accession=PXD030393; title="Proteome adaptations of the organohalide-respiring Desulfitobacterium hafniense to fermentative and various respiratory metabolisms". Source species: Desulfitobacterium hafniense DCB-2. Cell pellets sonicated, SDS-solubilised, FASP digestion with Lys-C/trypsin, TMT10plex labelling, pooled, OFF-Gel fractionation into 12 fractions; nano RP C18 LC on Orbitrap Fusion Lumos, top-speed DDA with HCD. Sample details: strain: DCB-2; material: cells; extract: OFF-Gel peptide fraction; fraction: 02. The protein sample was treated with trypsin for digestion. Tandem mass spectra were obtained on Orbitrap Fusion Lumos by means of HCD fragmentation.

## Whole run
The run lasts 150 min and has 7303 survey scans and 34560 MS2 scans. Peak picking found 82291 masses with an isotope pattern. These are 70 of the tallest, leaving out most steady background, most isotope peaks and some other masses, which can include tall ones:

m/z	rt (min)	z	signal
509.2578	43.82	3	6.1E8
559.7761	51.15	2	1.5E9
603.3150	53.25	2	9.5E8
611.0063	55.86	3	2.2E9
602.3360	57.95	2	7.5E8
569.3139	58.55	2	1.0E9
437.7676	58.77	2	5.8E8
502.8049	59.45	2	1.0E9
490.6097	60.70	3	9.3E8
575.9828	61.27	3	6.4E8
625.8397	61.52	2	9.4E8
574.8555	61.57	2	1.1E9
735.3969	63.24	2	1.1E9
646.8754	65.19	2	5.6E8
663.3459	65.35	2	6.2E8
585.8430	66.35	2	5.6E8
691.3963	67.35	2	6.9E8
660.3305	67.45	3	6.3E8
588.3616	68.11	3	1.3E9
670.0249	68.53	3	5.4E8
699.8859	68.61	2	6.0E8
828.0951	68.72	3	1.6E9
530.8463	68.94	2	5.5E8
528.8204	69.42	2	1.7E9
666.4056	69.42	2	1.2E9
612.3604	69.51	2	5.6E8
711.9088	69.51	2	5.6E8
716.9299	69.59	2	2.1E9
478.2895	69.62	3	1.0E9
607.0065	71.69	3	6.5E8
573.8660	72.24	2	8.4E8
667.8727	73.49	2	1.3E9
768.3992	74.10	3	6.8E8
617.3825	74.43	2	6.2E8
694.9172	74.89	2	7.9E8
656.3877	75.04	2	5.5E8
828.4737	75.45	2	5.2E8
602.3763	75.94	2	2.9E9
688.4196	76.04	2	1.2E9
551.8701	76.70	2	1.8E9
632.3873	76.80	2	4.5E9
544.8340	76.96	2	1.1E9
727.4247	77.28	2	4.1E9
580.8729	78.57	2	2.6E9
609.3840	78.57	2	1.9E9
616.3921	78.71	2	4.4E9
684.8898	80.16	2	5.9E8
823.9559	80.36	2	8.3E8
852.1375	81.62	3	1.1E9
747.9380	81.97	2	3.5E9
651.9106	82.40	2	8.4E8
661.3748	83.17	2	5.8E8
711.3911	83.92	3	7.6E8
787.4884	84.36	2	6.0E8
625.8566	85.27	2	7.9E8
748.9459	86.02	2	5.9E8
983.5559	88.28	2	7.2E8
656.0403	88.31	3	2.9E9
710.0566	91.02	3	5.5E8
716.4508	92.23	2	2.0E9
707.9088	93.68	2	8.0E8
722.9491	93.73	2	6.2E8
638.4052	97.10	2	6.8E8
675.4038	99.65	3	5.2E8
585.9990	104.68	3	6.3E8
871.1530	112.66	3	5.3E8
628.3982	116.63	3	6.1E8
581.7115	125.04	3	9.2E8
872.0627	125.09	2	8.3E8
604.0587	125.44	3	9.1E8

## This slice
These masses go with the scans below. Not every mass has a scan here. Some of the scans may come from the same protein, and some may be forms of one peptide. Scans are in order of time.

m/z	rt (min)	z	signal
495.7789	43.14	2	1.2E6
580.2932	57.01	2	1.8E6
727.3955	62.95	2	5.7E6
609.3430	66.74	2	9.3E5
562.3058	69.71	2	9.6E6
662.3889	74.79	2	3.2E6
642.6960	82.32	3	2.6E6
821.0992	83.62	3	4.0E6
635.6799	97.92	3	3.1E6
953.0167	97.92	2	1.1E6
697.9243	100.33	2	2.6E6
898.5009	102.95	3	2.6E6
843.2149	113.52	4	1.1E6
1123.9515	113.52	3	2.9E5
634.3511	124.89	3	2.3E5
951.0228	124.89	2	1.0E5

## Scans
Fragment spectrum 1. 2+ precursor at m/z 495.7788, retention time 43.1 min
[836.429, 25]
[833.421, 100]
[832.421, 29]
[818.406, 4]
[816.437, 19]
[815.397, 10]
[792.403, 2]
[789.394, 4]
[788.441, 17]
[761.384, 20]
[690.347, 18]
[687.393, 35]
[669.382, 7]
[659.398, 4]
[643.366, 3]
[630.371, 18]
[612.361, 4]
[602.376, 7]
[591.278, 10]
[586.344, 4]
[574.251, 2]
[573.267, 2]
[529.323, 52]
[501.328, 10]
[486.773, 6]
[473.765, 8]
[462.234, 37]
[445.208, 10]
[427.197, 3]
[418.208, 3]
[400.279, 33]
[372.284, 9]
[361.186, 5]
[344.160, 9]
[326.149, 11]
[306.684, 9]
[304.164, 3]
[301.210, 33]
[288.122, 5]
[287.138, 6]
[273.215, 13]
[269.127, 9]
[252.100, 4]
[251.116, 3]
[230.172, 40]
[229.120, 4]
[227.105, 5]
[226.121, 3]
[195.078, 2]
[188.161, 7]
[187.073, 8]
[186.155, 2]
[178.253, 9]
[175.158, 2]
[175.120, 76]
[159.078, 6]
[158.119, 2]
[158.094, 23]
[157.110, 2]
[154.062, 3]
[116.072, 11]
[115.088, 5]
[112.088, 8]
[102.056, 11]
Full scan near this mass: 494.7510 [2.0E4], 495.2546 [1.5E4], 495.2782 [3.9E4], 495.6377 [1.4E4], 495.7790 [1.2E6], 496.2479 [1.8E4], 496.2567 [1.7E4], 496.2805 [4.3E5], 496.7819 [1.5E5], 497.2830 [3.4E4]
Fragment assignments: y1 +R 175.120 | y2 +E 304.164 | y3 +G 361.186 | y4 +T 462.234 | y5 +E 591.278 | y6 +V 690.347 | b1 +(tmt)-A 301.210 | b2 +V 400.279 | b3 +E 529.323 | b4 +T 630.371 | b5 +G 687.393 | b6 +E 816.437 | y1-H2O 157.110 | y1-NH3 158.094 | y2-NH3 287.138 | y3-NH3 344.160 | y4-NH3 445.208 | y5-H2O 573.267 | y5-NH3 574.251 | b4-H2O 612.361 | b5-H2O 669.382 | a1 273.215 | a2 372.284 | a3 501.328 | a4 602.376 | a5 659.398 | a6 788.441 | p-H2O++ 486.773 | int TG 159.078 | int GE 187.073 | int VE 229.120 | int ETG 288.122 | immonium E 102.056 | immonium R-NH3 112.088 | intact tag 230.172
Best hit: (tmt)-AVETGER
Conf.: secure, 99%
Close rivals: nothing close

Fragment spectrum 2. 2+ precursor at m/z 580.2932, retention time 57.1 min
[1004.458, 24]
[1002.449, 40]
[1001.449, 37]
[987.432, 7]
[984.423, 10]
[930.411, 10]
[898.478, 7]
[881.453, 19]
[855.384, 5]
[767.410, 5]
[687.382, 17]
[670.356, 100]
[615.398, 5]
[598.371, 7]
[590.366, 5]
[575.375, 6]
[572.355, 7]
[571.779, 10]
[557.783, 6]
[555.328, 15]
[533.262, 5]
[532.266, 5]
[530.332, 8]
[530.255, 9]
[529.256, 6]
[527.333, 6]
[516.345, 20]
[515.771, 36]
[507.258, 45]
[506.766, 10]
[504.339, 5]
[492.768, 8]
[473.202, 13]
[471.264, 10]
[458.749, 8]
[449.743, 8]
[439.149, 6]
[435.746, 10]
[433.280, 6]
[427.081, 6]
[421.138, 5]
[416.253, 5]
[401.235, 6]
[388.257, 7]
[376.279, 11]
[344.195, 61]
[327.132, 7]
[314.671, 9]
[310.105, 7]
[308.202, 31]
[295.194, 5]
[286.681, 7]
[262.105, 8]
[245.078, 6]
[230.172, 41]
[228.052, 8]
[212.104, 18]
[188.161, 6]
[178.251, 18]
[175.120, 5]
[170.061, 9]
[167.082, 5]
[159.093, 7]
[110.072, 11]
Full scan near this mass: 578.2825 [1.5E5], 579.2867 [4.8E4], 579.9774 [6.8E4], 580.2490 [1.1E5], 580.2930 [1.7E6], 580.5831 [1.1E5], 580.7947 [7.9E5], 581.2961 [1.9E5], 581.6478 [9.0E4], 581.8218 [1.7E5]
Fragment assignments: y2 +NE 262.105 | y4 +PN 473.202 | b1 +(tmt)-W 416.253 | b2 +R 572.355 | b3 +D 687.382 | b5 +PN 898.478 | b5++ 449.743 | b6++ +N 506.766 | y2-NH3 245.078 | b2-NH3 555.328 | b3-NH3 670.356 | b4-NH3 767.410 | b5-NH3 881.453 | a1 388.257 | p-NH3++ 571.779 | int DPN 327.132 | immonium W 159.093 | intact tag 230.172
Best hit: (tmt)-WRDPNNE
Conf.: secure, 98%
Close rivals: nothing close

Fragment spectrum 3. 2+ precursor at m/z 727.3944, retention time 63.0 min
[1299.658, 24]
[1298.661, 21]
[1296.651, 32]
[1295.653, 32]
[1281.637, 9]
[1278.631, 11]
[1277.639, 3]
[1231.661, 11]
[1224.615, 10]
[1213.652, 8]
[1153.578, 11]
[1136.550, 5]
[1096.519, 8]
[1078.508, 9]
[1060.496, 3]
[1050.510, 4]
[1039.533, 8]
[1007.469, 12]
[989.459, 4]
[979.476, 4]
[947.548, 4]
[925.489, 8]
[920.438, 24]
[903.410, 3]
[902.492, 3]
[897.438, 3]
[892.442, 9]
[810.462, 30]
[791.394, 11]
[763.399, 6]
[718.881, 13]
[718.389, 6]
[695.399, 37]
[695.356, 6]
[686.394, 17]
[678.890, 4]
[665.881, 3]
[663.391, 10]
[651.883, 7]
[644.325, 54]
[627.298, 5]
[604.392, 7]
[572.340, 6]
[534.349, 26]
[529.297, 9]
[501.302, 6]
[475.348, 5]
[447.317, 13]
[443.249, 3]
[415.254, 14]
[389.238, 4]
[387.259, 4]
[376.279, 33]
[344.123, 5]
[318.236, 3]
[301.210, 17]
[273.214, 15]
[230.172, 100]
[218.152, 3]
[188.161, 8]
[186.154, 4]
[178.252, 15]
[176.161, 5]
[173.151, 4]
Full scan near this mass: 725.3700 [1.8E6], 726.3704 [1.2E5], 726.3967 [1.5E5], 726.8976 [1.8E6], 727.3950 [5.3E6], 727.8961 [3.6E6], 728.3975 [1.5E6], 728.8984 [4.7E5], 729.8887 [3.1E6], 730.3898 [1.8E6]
Fragment assignments: y1 +K(tmt) 376.279 | y2 +A 447.317 | y3 +S 534.349 | y4 +E 663.391 | y5 +F 810.462 | y6 +D 925.489 | y7 +N 1039.533 | y8 +N 1153.578 | b1 +(tmt)-A 301.210 | b2 +N 415.254 | b3 +N 529.297 | b4 +D 644.325 | b5 +F 791.394 | b6 +E 920.438 | b7 +S 1007.469 | b8 +A 1078.508 | y8-NH3 1136.550 | b4-NH3 627.298 | b6-NH3 903.410 | b7-H2O 989.459 | b8-H2O 1060.496 | a1 273.214 | a2 387.259 | a3 501.302 | a5 763.399 | a6 892.442 | a7 979.476 | a8 1050.510 | p-H2O++ 718.389 | p-NH3++ 718.881 | int NND 344.123 | intact tag 230.172
Best hit: (tmt)-ANNDFESAK(tmt)
Conf.: secure, 99%
Close rivals: nothing close

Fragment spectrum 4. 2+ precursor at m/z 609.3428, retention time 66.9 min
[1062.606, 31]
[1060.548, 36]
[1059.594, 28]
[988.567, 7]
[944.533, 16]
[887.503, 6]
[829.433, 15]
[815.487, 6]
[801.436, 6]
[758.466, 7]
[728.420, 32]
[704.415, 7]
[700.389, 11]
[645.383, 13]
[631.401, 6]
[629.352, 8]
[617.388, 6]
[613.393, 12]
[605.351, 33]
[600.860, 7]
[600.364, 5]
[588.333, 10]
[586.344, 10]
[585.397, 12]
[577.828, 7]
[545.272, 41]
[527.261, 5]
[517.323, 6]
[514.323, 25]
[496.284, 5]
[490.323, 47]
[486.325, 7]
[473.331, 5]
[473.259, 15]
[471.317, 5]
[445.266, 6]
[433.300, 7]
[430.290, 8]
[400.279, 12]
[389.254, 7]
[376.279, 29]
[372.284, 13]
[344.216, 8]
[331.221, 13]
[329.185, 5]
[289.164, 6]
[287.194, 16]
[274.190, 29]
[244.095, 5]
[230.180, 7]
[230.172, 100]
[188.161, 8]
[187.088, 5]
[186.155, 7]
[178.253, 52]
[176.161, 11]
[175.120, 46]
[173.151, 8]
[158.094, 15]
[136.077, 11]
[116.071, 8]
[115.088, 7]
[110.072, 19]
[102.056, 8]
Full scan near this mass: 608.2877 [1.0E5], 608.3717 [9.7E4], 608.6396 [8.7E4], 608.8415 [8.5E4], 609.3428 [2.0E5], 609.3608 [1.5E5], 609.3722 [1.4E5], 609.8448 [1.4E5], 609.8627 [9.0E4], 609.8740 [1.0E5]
Fragment assignments: y1 +R 175.120 | y3 +LT 389.254 | b1 +(tmt)-N 344.216 | b2 +E 473.259 | b3 +I 586.344 | b4 +N 700.389 | b5 +E 829.433 | y1-NH3 158.094 | a2 445.266 | a5 801.436 | immonium E 102.056 | intact tag 230.172
Best hit: (tmt)-NEINELTR
Conf.: probable, 90%
Close rivals: nothing close

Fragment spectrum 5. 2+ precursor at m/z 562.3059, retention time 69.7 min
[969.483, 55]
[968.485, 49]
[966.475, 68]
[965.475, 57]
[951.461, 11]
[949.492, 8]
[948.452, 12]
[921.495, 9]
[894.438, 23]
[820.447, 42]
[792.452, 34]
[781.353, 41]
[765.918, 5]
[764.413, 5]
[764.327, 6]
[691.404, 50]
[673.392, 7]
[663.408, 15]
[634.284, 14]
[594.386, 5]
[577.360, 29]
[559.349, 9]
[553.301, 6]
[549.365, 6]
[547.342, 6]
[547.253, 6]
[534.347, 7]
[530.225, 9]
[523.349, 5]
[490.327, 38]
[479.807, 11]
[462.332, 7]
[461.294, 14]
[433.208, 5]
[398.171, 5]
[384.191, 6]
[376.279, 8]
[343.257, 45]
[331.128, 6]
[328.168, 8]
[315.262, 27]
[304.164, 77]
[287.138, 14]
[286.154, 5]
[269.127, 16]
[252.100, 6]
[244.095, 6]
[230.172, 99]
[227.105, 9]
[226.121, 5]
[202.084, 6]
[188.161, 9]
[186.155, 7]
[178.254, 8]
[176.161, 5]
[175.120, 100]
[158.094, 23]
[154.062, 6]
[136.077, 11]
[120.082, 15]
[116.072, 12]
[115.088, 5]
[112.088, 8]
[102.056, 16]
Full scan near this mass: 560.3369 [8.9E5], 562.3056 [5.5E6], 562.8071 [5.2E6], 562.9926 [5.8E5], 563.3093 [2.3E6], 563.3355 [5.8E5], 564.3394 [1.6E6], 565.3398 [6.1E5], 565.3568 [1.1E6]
Fragment assignments: y1 +R 175.120 | y2 +E 304.164 | y3 +E 433.208 | y4 +N 547.253 | y5 +S 634.284 | y6 +F 781.353 | b1 +(tmt)-L 343.257 | b2 +F 490.327 | b3 +S 577.360 | b4 +N 691.404 | b5 +E 820.447 | b6 +E 949.492 | y1-NH3 158.094 | y2-H2O 286.154 | y2-NH3 287.138 | y4-NH3 530.225 | y6-NH3 764.327 | b3-H2O 559.349 | b4-H2O 673.392 | a1 315.262 | a2 462.332 | a3 549.365 | a4 663.408 | a5 792.452 | a6 921.495 | p-H2O++ 553.301 | int SN 202.084 | int NE 244.095 | int SNE 331.128 | immonium E 102.056 | immonium R-NH3 112.088 | immonium F 120.082 | intact tag 230.172
Best hit: (tmt)-LFSNEER
Conf.: secure, 99%
Close rivals: nothing close

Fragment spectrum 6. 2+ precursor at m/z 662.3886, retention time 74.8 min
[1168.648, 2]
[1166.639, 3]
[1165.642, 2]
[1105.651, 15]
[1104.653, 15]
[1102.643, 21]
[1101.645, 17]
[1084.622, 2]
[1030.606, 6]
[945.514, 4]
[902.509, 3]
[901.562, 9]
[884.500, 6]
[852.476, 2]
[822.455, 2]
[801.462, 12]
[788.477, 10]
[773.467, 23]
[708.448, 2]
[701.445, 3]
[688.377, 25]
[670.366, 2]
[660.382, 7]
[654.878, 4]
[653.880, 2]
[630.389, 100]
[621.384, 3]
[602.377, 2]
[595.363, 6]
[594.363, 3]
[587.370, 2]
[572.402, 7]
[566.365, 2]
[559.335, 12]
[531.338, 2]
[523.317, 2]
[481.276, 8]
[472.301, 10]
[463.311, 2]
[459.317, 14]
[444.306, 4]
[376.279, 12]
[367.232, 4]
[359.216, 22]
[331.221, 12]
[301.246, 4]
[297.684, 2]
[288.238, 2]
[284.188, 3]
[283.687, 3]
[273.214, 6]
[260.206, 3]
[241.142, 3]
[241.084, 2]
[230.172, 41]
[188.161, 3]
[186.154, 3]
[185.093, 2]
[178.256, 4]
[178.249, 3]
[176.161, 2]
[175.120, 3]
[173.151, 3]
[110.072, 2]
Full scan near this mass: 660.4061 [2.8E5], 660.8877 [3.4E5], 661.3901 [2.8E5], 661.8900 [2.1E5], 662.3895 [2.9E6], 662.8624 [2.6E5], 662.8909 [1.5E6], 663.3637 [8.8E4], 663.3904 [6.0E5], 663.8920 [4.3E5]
Fragment assignments: y1 +K(tmt) 376.279 | y2 +M(ox) 523.317 | y5 +SEI 852.476 | b1 +(tmt)-E 359.216 | b2 +L 472.301 | b3 +S 559.335 | b4 +E 688.377 | b5 +I 801.462 | y2-CH4SO 459.317 | y3-CH4SO 572.402 | y4-CH4SO 701.445 | y5-CH4SO 788.477 | y6-CH4SO 901.562 | b4-H2O 670.366 | b6-CH4SO 884.500 | a1 331.221 | a2 444.306 | a3 531.338 | a4 660.382 | a5 773.467 | p-CH4SO++ 630.389 | p-NH3++ 653.880 | intact tag 230.172
Best hit: (tmt)-ELSEIM(ox)K(tmt)
Conf.: secure, 99%
Close rivals: nothing close

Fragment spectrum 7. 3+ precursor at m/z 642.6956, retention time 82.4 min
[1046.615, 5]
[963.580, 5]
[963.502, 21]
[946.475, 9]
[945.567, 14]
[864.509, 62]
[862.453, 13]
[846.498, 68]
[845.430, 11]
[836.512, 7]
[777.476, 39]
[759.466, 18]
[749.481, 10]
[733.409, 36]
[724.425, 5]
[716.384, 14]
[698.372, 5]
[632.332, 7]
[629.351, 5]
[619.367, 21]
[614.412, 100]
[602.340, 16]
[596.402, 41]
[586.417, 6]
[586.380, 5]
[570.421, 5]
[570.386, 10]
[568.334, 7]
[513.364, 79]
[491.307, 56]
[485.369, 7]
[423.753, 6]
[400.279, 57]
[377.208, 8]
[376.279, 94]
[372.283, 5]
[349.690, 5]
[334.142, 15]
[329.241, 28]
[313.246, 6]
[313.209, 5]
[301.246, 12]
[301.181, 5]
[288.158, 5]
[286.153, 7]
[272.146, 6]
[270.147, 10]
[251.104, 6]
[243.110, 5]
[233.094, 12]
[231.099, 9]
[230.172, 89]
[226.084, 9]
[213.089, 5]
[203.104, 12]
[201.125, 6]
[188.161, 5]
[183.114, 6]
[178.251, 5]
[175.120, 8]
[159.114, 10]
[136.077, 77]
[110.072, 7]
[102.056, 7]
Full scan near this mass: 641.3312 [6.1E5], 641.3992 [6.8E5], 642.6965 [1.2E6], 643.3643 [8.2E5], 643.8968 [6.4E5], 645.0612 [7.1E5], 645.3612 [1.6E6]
Fragment assignments: y1 +K(tmt) 376.279 | y2 +D 491.307 | y3 +Q 619.367 | y4 +N 733.409 | y5 +E 862.453 | y6 +T 963.502 | b1 +(tmt)-V 329.241 | b2 +A 400.279 | b3 +I 513.364 | b4 +T 614.412 | b5 +Y 777.476 | b6 +S 864.509 | b7 +V 963.580 | y3-NH3 602.340 | y3-H2O++ 301.181 | y4-NH3 716.384 | y5-NH3 845.430 | y6-NH3 946.475 | b4-H2O 596.402 | b5-H2O 759.466 | b6-H2O 846.498 | b7-H2O 945.567 | b8-H2O 1046.615 | a1 301.246 | a2 372.283 | a3 485.369 | a4 586.417 | a5 749.481 | a6 836.512 | int VT-H2O 183.114 | int VT 201.125 | int TE-CO 203.104 | int TE-H2O 213.089 | int TE 231.099 | int YS-H2O 233.094 | int NQ 243.110 | int YS 251.104 | int SVT-H2O 270.147 | int SVT 288.158 | immonium E 102.056 | immonium Y 136.077 | intact tag 230.172
Best hit: (tmt)-VAITYSVTENQDK(tmt)
Conf.: secure, 99%
Close rivals: nothing close

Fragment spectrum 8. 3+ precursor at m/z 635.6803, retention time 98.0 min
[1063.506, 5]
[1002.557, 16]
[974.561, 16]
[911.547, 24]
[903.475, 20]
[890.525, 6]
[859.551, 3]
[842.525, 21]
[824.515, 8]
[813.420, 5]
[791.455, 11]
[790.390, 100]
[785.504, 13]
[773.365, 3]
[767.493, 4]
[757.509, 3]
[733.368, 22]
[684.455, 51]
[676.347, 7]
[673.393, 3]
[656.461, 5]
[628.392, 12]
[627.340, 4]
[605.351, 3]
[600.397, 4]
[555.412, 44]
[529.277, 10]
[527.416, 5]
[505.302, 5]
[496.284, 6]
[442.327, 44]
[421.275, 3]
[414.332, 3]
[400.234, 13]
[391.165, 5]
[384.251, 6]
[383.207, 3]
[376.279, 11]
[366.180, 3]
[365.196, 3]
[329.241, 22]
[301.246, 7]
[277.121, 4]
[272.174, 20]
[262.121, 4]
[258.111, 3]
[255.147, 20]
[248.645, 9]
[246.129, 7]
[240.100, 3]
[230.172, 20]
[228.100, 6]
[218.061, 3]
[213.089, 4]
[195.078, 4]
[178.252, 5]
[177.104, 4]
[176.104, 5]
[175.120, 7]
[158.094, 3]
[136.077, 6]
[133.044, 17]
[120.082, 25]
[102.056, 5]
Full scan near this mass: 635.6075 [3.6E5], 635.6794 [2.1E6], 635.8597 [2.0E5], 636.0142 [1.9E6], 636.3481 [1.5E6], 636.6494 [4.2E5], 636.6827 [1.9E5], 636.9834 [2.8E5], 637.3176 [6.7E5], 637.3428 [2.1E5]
Fragment assignments: y1 +R 175.120 | y2 +P 272.174 | y3 +Q 400.234 | y4 +E 529.277 | y5 +F 676.347 | y6 +G 733.368 | y7 +G 790.390 | y8 +I 903.475 | y9 +C(cam) 1063.506 | b1 +(tmt)-V 329.241 | b2 +L 442.327 | b3 +I 555.412 | b4 +E 684.455 | b5 +T 785.504 | b6 +G 842.525 | b7 +C(cam) 1002.557 | y1-NH3 158.094 | y2-NH3 255.147 | y3-NH3 383.207 | y7-NH3 773.365 | b5-H2O 767.493 | b6-H2O 824.515 | a1 301.246 | a2 414.332 | a3 527.416 | a4 656.461 | a5 757.509 | a7 974.561 | int GC(cam) 218.061 | int EQ-H2O 240.100 | int EQ 258.111 | int GGF 262.121 | int FE 277.121 | int GGFE 391.165 | immonium E 102.056 | immonium F 120.082 | immonium C(cam) 133.044 | intact tag 230.172
Best hit: (tmt)-VLIETGC(cam)IGGFEQPR
Conf.: secure, 99%
Close rivals: nothing close

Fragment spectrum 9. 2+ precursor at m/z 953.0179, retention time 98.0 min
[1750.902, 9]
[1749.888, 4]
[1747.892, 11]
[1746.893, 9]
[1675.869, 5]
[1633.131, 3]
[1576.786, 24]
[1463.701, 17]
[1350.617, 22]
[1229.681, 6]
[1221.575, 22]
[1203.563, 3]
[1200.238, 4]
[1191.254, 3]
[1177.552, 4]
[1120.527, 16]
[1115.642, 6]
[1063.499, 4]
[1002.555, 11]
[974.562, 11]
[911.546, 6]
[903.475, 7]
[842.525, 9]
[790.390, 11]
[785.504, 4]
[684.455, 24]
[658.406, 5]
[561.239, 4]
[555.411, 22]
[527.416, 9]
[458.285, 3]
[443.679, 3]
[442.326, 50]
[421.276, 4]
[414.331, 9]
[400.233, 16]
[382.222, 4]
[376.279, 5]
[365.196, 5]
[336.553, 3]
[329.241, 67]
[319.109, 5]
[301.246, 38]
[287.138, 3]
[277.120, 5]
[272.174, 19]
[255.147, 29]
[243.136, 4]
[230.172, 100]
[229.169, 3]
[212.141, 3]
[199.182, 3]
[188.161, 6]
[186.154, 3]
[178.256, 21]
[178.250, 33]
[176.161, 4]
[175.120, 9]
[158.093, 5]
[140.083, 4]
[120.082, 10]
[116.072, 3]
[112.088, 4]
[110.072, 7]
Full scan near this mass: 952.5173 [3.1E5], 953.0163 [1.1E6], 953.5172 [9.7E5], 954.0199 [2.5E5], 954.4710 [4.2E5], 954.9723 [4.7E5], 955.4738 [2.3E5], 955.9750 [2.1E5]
The same neutral mass as scan 8, in a different charge state and at about the same time. The peaks in common include scan 8's b6, b7, y1, y2, y3, y7, y8 and y9.
Fragment assignments: y1 +R 175.120 | y2 +P 272.174 | y3 +Q 400.233 | y7 790.390 | y8 +I 903.475 | y9 +C(cam) 1063.499 | y10 +G 1120.527 | y11 +T 1221.575 | y12 +E 1350.617 | y13 +I 1463.701 | y14 +L 1576.786 | b1 +(tmt)-V 329.241 | b2 +L 442.326 | b3 +I 555.411 | b4 +E 684.455 | b5 +T 785.504 | b6 +G 842.525 | b7 +C(cam) 1002.555 | b8 +I 1115.642 | b10 +GG 1229.681 | y1-NH3 158.093 | y2-NH3 255.147 | y3-H2O 382.222 | y11-H2O 1203.563 | a1 301.246 | a2 414.331 | a3 527.416 | a7 974.562 | int IE 243.136 | int FE 277.120 | int TGC(cam) 319.109 | immonium R-NH3 112.088 | immonium F 120.082 | intact tag 230.172
Best hit: (tmt)-VLIETGC(cam)IGGFEQPR
Conf.: secure, 99%
Close rivals: nothing close

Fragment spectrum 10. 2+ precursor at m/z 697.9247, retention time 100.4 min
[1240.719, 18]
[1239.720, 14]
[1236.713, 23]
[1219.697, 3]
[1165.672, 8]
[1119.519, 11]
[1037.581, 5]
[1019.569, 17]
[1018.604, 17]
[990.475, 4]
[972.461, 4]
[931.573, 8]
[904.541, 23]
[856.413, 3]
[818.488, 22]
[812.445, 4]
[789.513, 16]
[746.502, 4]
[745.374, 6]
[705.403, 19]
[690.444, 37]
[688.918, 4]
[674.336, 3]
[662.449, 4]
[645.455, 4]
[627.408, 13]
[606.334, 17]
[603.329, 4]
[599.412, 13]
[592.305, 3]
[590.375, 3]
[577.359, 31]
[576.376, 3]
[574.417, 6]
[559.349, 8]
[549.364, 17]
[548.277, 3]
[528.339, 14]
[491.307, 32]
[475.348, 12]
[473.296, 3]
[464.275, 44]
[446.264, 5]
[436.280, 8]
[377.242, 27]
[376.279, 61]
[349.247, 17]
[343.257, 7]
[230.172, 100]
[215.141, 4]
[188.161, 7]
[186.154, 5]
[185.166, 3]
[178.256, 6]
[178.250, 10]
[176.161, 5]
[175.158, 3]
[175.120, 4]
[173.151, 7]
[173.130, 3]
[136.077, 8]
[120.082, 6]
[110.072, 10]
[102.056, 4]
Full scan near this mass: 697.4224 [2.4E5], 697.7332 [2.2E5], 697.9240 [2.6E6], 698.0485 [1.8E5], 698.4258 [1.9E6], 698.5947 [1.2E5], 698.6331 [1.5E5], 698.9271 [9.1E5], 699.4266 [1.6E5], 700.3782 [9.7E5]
Fragment assignments: y1 +K(tmt) 376.279 | y2 +D 491.307 | y3 +D 606.334 | y4 +V 705.403 | y5 +L 818.488 | y6 +I 931.573 | y7 +S 1018.604 | b1 +(tmt)-F 377.242 | b2 +S 464.275 | b3 +I 577.359 | b4 +L 690.444 | b5 +V 789.513 | b6 +D 904.541 | b7 +D 1019.569 | y2-H2O 473.296 | b2-H2O 446.264 | b3-H2O 559.349 | a1 349.247 | a2 436.280 | a3 549.364 | a4 662.449 | p-H2O++ 688.918 | immonium F 120.082 | intact tag 230.172
Best hit: (tmt)-FSILVDDK(tmt)
Conf.: secure, 99%
Close rivals: nothing close

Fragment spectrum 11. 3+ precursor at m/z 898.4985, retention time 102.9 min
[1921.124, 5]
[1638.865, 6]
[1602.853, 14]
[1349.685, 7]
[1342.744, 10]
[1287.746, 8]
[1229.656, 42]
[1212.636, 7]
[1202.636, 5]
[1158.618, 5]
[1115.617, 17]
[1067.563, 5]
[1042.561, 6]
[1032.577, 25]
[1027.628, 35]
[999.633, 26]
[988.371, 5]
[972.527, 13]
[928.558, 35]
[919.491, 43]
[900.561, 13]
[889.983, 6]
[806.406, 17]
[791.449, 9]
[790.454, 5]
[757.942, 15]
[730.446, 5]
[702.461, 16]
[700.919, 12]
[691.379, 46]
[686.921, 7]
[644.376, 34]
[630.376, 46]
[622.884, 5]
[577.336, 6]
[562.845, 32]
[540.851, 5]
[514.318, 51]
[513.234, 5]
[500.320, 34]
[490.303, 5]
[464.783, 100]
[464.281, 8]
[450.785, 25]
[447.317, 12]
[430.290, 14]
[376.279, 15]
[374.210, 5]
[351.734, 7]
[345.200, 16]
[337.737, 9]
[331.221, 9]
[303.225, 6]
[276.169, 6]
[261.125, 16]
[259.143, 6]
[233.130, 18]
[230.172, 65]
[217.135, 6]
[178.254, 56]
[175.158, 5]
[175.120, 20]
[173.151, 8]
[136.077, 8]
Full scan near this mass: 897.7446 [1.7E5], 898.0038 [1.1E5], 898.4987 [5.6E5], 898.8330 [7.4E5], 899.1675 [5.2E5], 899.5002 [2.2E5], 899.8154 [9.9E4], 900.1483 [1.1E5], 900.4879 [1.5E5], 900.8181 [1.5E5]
Fragment assignments: y1 +R 175.120 | y2 +T 276.169 | y4 +TI 490.303 | y5 +S 577.336 | y6 +N 691.379 | y7 +D 806.406 | y8 +I 919.491 | y9 +I 1032.577 | b1 +(tmt)-D 345.200 | b2 +K(tmt) 702.461 | b2++ 351.734 | b4 +PE 928.558 | b4++ 464.783 | b5 +V 1027.628 | b5++ 514.318 | b6++ +P 562.845 | b7 +Y 1287.746 | b7++ 644.376 | b8++ +I 700.919 | b9++ +N 757.942 | y2-NH3 259.143 | y10-CH4SO 1115.617 | y11-CH4SO 1229.656 | y12-CH4SO 1342.744 | y14-CH4SO 1602.853 | a4 900.561 | a5 999.633 | int PY-CO 233.130 | int PY 261.125 | int PYI 374.210 | immonium Y 136.077 | intact tag 230.172
Best hit: (tmt)-DK(tmt)PEVPYINM(ox)IIDNSTITR
Conf.: secure, 99%
Close rivals: nothing close

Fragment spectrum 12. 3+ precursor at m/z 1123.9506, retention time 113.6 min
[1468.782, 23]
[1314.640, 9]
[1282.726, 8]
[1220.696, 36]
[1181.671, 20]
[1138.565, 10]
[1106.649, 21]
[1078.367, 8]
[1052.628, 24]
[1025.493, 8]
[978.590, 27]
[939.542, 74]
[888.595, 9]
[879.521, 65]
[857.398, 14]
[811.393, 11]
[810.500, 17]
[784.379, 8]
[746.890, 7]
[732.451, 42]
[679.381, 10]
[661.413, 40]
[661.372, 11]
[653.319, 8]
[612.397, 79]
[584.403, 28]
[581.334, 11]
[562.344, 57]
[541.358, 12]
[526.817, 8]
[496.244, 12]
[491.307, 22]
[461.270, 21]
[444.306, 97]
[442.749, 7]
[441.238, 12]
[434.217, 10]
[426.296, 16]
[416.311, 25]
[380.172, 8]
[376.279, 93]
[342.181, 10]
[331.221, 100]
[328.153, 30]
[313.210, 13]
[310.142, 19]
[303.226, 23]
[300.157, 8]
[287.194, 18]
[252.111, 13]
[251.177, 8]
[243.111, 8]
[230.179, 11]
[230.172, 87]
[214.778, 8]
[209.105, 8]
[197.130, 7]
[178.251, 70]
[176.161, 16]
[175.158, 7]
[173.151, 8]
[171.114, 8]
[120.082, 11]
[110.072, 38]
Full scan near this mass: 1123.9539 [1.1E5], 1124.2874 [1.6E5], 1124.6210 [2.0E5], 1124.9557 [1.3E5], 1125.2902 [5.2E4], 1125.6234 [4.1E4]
Fragment assignments: y1 +K(tmt) 376.279 | y2 +D 491.307 | y3 +A 562.344 | y4 +V 661.413 | y5 +A 732.451 | y6 +F 879.521 | y7 +V 978.590 | y8 +Q 1106.649 | y9 +N 1220.696 | y10++ +H 679.381 | b1 +(tmt)-T 331.221 | b2 +L 444.306 | b3 +P 541.358 | b4 +A 612.397 | b6 +PT 810.500 | b7 +E 939.542 | b8 +I 1052.628 | b9 +E 1181.671 | b10 +T 1282.726 | b12 +GE 1468.782 | b2-H2O 426.296 | a1 303.226 | a2 416.311 | a4 584.403 | int AV 171.114 | int AH 209.105 | int NQ 243.111 | int HN 252.111 | int GEI 300.157 | int PTE-H2O 310.142 | int PTE 328.153 | int NQV 342.181 | int HNQ 380.172 | int PTEI 441.238 | int PAPTE 496.244 | immonium H 110.072 | immonium F 120.082 | intact tag 230.172
Best hit: (tmt)-TLPAPTEIETGEIVGGFAHNQVFAVADK(tmt)
Conf.: secure, 99%
Close rivals: nothing close

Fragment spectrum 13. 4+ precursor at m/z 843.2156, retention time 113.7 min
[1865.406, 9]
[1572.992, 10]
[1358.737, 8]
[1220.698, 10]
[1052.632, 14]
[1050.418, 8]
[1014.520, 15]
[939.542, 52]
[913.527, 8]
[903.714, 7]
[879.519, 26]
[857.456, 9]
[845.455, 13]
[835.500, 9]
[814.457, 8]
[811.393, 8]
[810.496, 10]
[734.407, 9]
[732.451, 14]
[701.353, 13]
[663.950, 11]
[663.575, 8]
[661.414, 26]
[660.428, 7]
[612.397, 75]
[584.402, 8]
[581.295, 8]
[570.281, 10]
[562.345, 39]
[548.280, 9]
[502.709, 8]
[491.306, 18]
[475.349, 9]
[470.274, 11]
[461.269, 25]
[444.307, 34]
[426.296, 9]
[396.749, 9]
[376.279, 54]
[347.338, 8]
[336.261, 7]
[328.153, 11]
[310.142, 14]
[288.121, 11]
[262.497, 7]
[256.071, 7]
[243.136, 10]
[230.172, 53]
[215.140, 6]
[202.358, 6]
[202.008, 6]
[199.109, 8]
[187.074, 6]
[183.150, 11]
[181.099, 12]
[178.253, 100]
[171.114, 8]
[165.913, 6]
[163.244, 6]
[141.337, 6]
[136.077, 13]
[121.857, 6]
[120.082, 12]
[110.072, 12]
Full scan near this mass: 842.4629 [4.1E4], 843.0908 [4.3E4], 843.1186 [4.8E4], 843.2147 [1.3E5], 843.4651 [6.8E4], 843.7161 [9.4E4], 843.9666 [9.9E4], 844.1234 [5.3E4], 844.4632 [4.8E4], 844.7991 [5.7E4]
The same neutral mass as scan 12, in a different charge state and at about the same time. Recurring here: scan 12's b8, y1, y2, y3, y4, y5, y6 and y9.
Fragment assignments: y1 +K(tmt) 376.279 | y2 +D 491.306 | y3 +A 562.345 | y4 +V 661.414 | y5 +A 732.451 | y6 +F 879.519 | y9 +NQV 1220.698 | y14++ 845.455 | b2 +(tmt)-TL 444.307 | b4 +PA 612.397 | b6 +PT 810.496 | b7 +E 939.542 | b8 +I 1052.632 | b2-H2O 426.296 | a4 584.402 | int AV 171.114 | int PT-H2O 181.099 | int GE 187.074 | int PT 199.109 | int EI-CO 215.140 | int EI 243.136 | int ETG 288.121 | int PTE-H2O 310.142 | int PTE 328.153 | int PTEIE 570.281 | immonium H 110.072 | immonium F 120.082 | intact tag 230.172
Best hit: (tmt)-TLPAPTEIETGEIVGGFAHNQVFAVADK(tmt)
Conf.: probable, 90%
Close rivals: nothing close

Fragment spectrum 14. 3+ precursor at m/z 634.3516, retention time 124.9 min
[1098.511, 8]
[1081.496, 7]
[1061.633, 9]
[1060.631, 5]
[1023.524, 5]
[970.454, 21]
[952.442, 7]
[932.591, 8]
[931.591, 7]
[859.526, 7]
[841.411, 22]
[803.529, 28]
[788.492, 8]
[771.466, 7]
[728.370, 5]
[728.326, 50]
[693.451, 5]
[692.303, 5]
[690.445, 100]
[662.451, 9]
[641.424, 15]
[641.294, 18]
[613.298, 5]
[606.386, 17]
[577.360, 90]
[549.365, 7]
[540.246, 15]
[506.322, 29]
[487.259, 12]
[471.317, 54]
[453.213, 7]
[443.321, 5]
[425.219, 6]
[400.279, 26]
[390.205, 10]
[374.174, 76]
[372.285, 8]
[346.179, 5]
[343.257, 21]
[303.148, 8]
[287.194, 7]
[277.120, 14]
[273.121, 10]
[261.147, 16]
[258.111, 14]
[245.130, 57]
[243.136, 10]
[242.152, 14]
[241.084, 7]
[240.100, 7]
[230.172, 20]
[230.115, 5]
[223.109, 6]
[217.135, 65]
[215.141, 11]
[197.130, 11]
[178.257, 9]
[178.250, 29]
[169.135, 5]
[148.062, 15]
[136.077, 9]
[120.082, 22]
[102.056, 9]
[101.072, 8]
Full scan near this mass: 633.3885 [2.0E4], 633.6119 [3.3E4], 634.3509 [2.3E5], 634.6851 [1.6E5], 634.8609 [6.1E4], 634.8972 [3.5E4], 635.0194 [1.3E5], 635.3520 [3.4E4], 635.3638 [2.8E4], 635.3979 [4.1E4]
Fragment assignments: y3 +YRD 453.213 | y4 +S 540.246 | y5 +T 641.294 | y6 +S 728.326 | y7 +L 841.411 | y8 +E 970.454 | y9 +Q 1098.511 | b1 +(tmt)-I 343.257 | b2 +Y 506.322 | b3 +A 577.360 | b4 +L 690.445 | b5 +L 803.529 | b6 +Q 931.591 | b7 +E 1060.631 | y2-NH3 273.121 | y8-H2O 952.442 | y9-NH3 1081.496 | a3 549.365 | a4 662.451 | int EL-CO 215.141 | int QE-CO 230.115 | int QE-H2O 240.100 | int LQ 242.152 | int EL 243.136 | int QE 258.111 | immonium Q 101.072 | immonium E 102.056 | immonium Y 136.077 | intact tag 230.172 | b6 13C 932.591
Best hit: (tmt)-IYALLQELSTSYRD
Conf.: secure, 99%
Close rivals: nothing close

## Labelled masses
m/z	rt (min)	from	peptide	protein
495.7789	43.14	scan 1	(tmt)-AVETGER	Arylsulfotransferase (B8FRJ0)
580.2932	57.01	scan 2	(tmt)-WRDPNNE	Type I restriction enzyme endonuclease subunit (B8FSI0)
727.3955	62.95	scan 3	(tmt)-ANNDFESAK(tmt)	Type I restriction enzyme endonuclease subunit (B8FSI0)
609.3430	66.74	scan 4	(tmt)-NEINELTR	-
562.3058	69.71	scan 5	(tmt)-LFSNEER	Type I restriction enzyme endonuclease subunit (B8FSI0)
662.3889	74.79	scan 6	(tmt)-ELSEIM(ox)K(tmt)	Type I restriction enzyme endonuclease subunit (B8FSI0)
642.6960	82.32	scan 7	(tmt)-VAITYSVTENQDK(tmt)	Type I restriction enzyme endonuclease subunit (B8FSI0)
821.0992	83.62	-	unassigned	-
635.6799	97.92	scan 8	(tmt)-VLIETGC(cam)IGGFEQPR	Methionine synthase (B8FTB5)
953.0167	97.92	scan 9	(tmt)-VLIETGC(cam)IGGFEQPR	Methionine synthase (B8FTB5)
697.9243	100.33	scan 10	(tmt)-FSILVDDK(tmt)	Type I restriction enzyme endonuclease subunit (B8FSI0)
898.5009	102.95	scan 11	(tmt)-DK(tmt)PEVPYINM(ox)IIDNSTITR	Type I restriction enzyme endonuclease subunit (B8FSI0)
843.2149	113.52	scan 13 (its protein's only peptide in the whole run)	(tmt)-TLPAPTEIETGEIVGGFAHNQVFAVADK(tmt)	hcp (rests on one peptide)
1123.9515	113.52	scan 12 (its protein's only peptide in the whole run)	(tmt)-TLPAPTEIETGEIVGGFAHNQVFAVADK(tmt)	hcp (rests on one peptide)
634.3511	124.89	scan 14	(tmt)-IYALLQELSTSYRD	Methionine synthase (B8FTB5)
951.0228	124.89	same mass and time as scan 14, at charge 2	(tmt)-IYALLQELSTSYRD	Methionine synthase (B8FTB5)

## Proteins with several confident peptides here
- Scans 2, 3, 5, 6, 7, 10 and 11: 7 peptides of Type I restriction enzyme endonuclease subunit (Dhaf_3955, B8FSI0). These scans cover residues 203-211, 248-255, 617-629, 636-642, 750-756, 971-989 and 1036-1042 of its 1042 residues.
- Scans 8, 9 and 14: 2 peptides of Methionine synthase (Dhaf_2318, B8FTB5). These scans cover residues 60-74 and 344-357 of its 357 residues.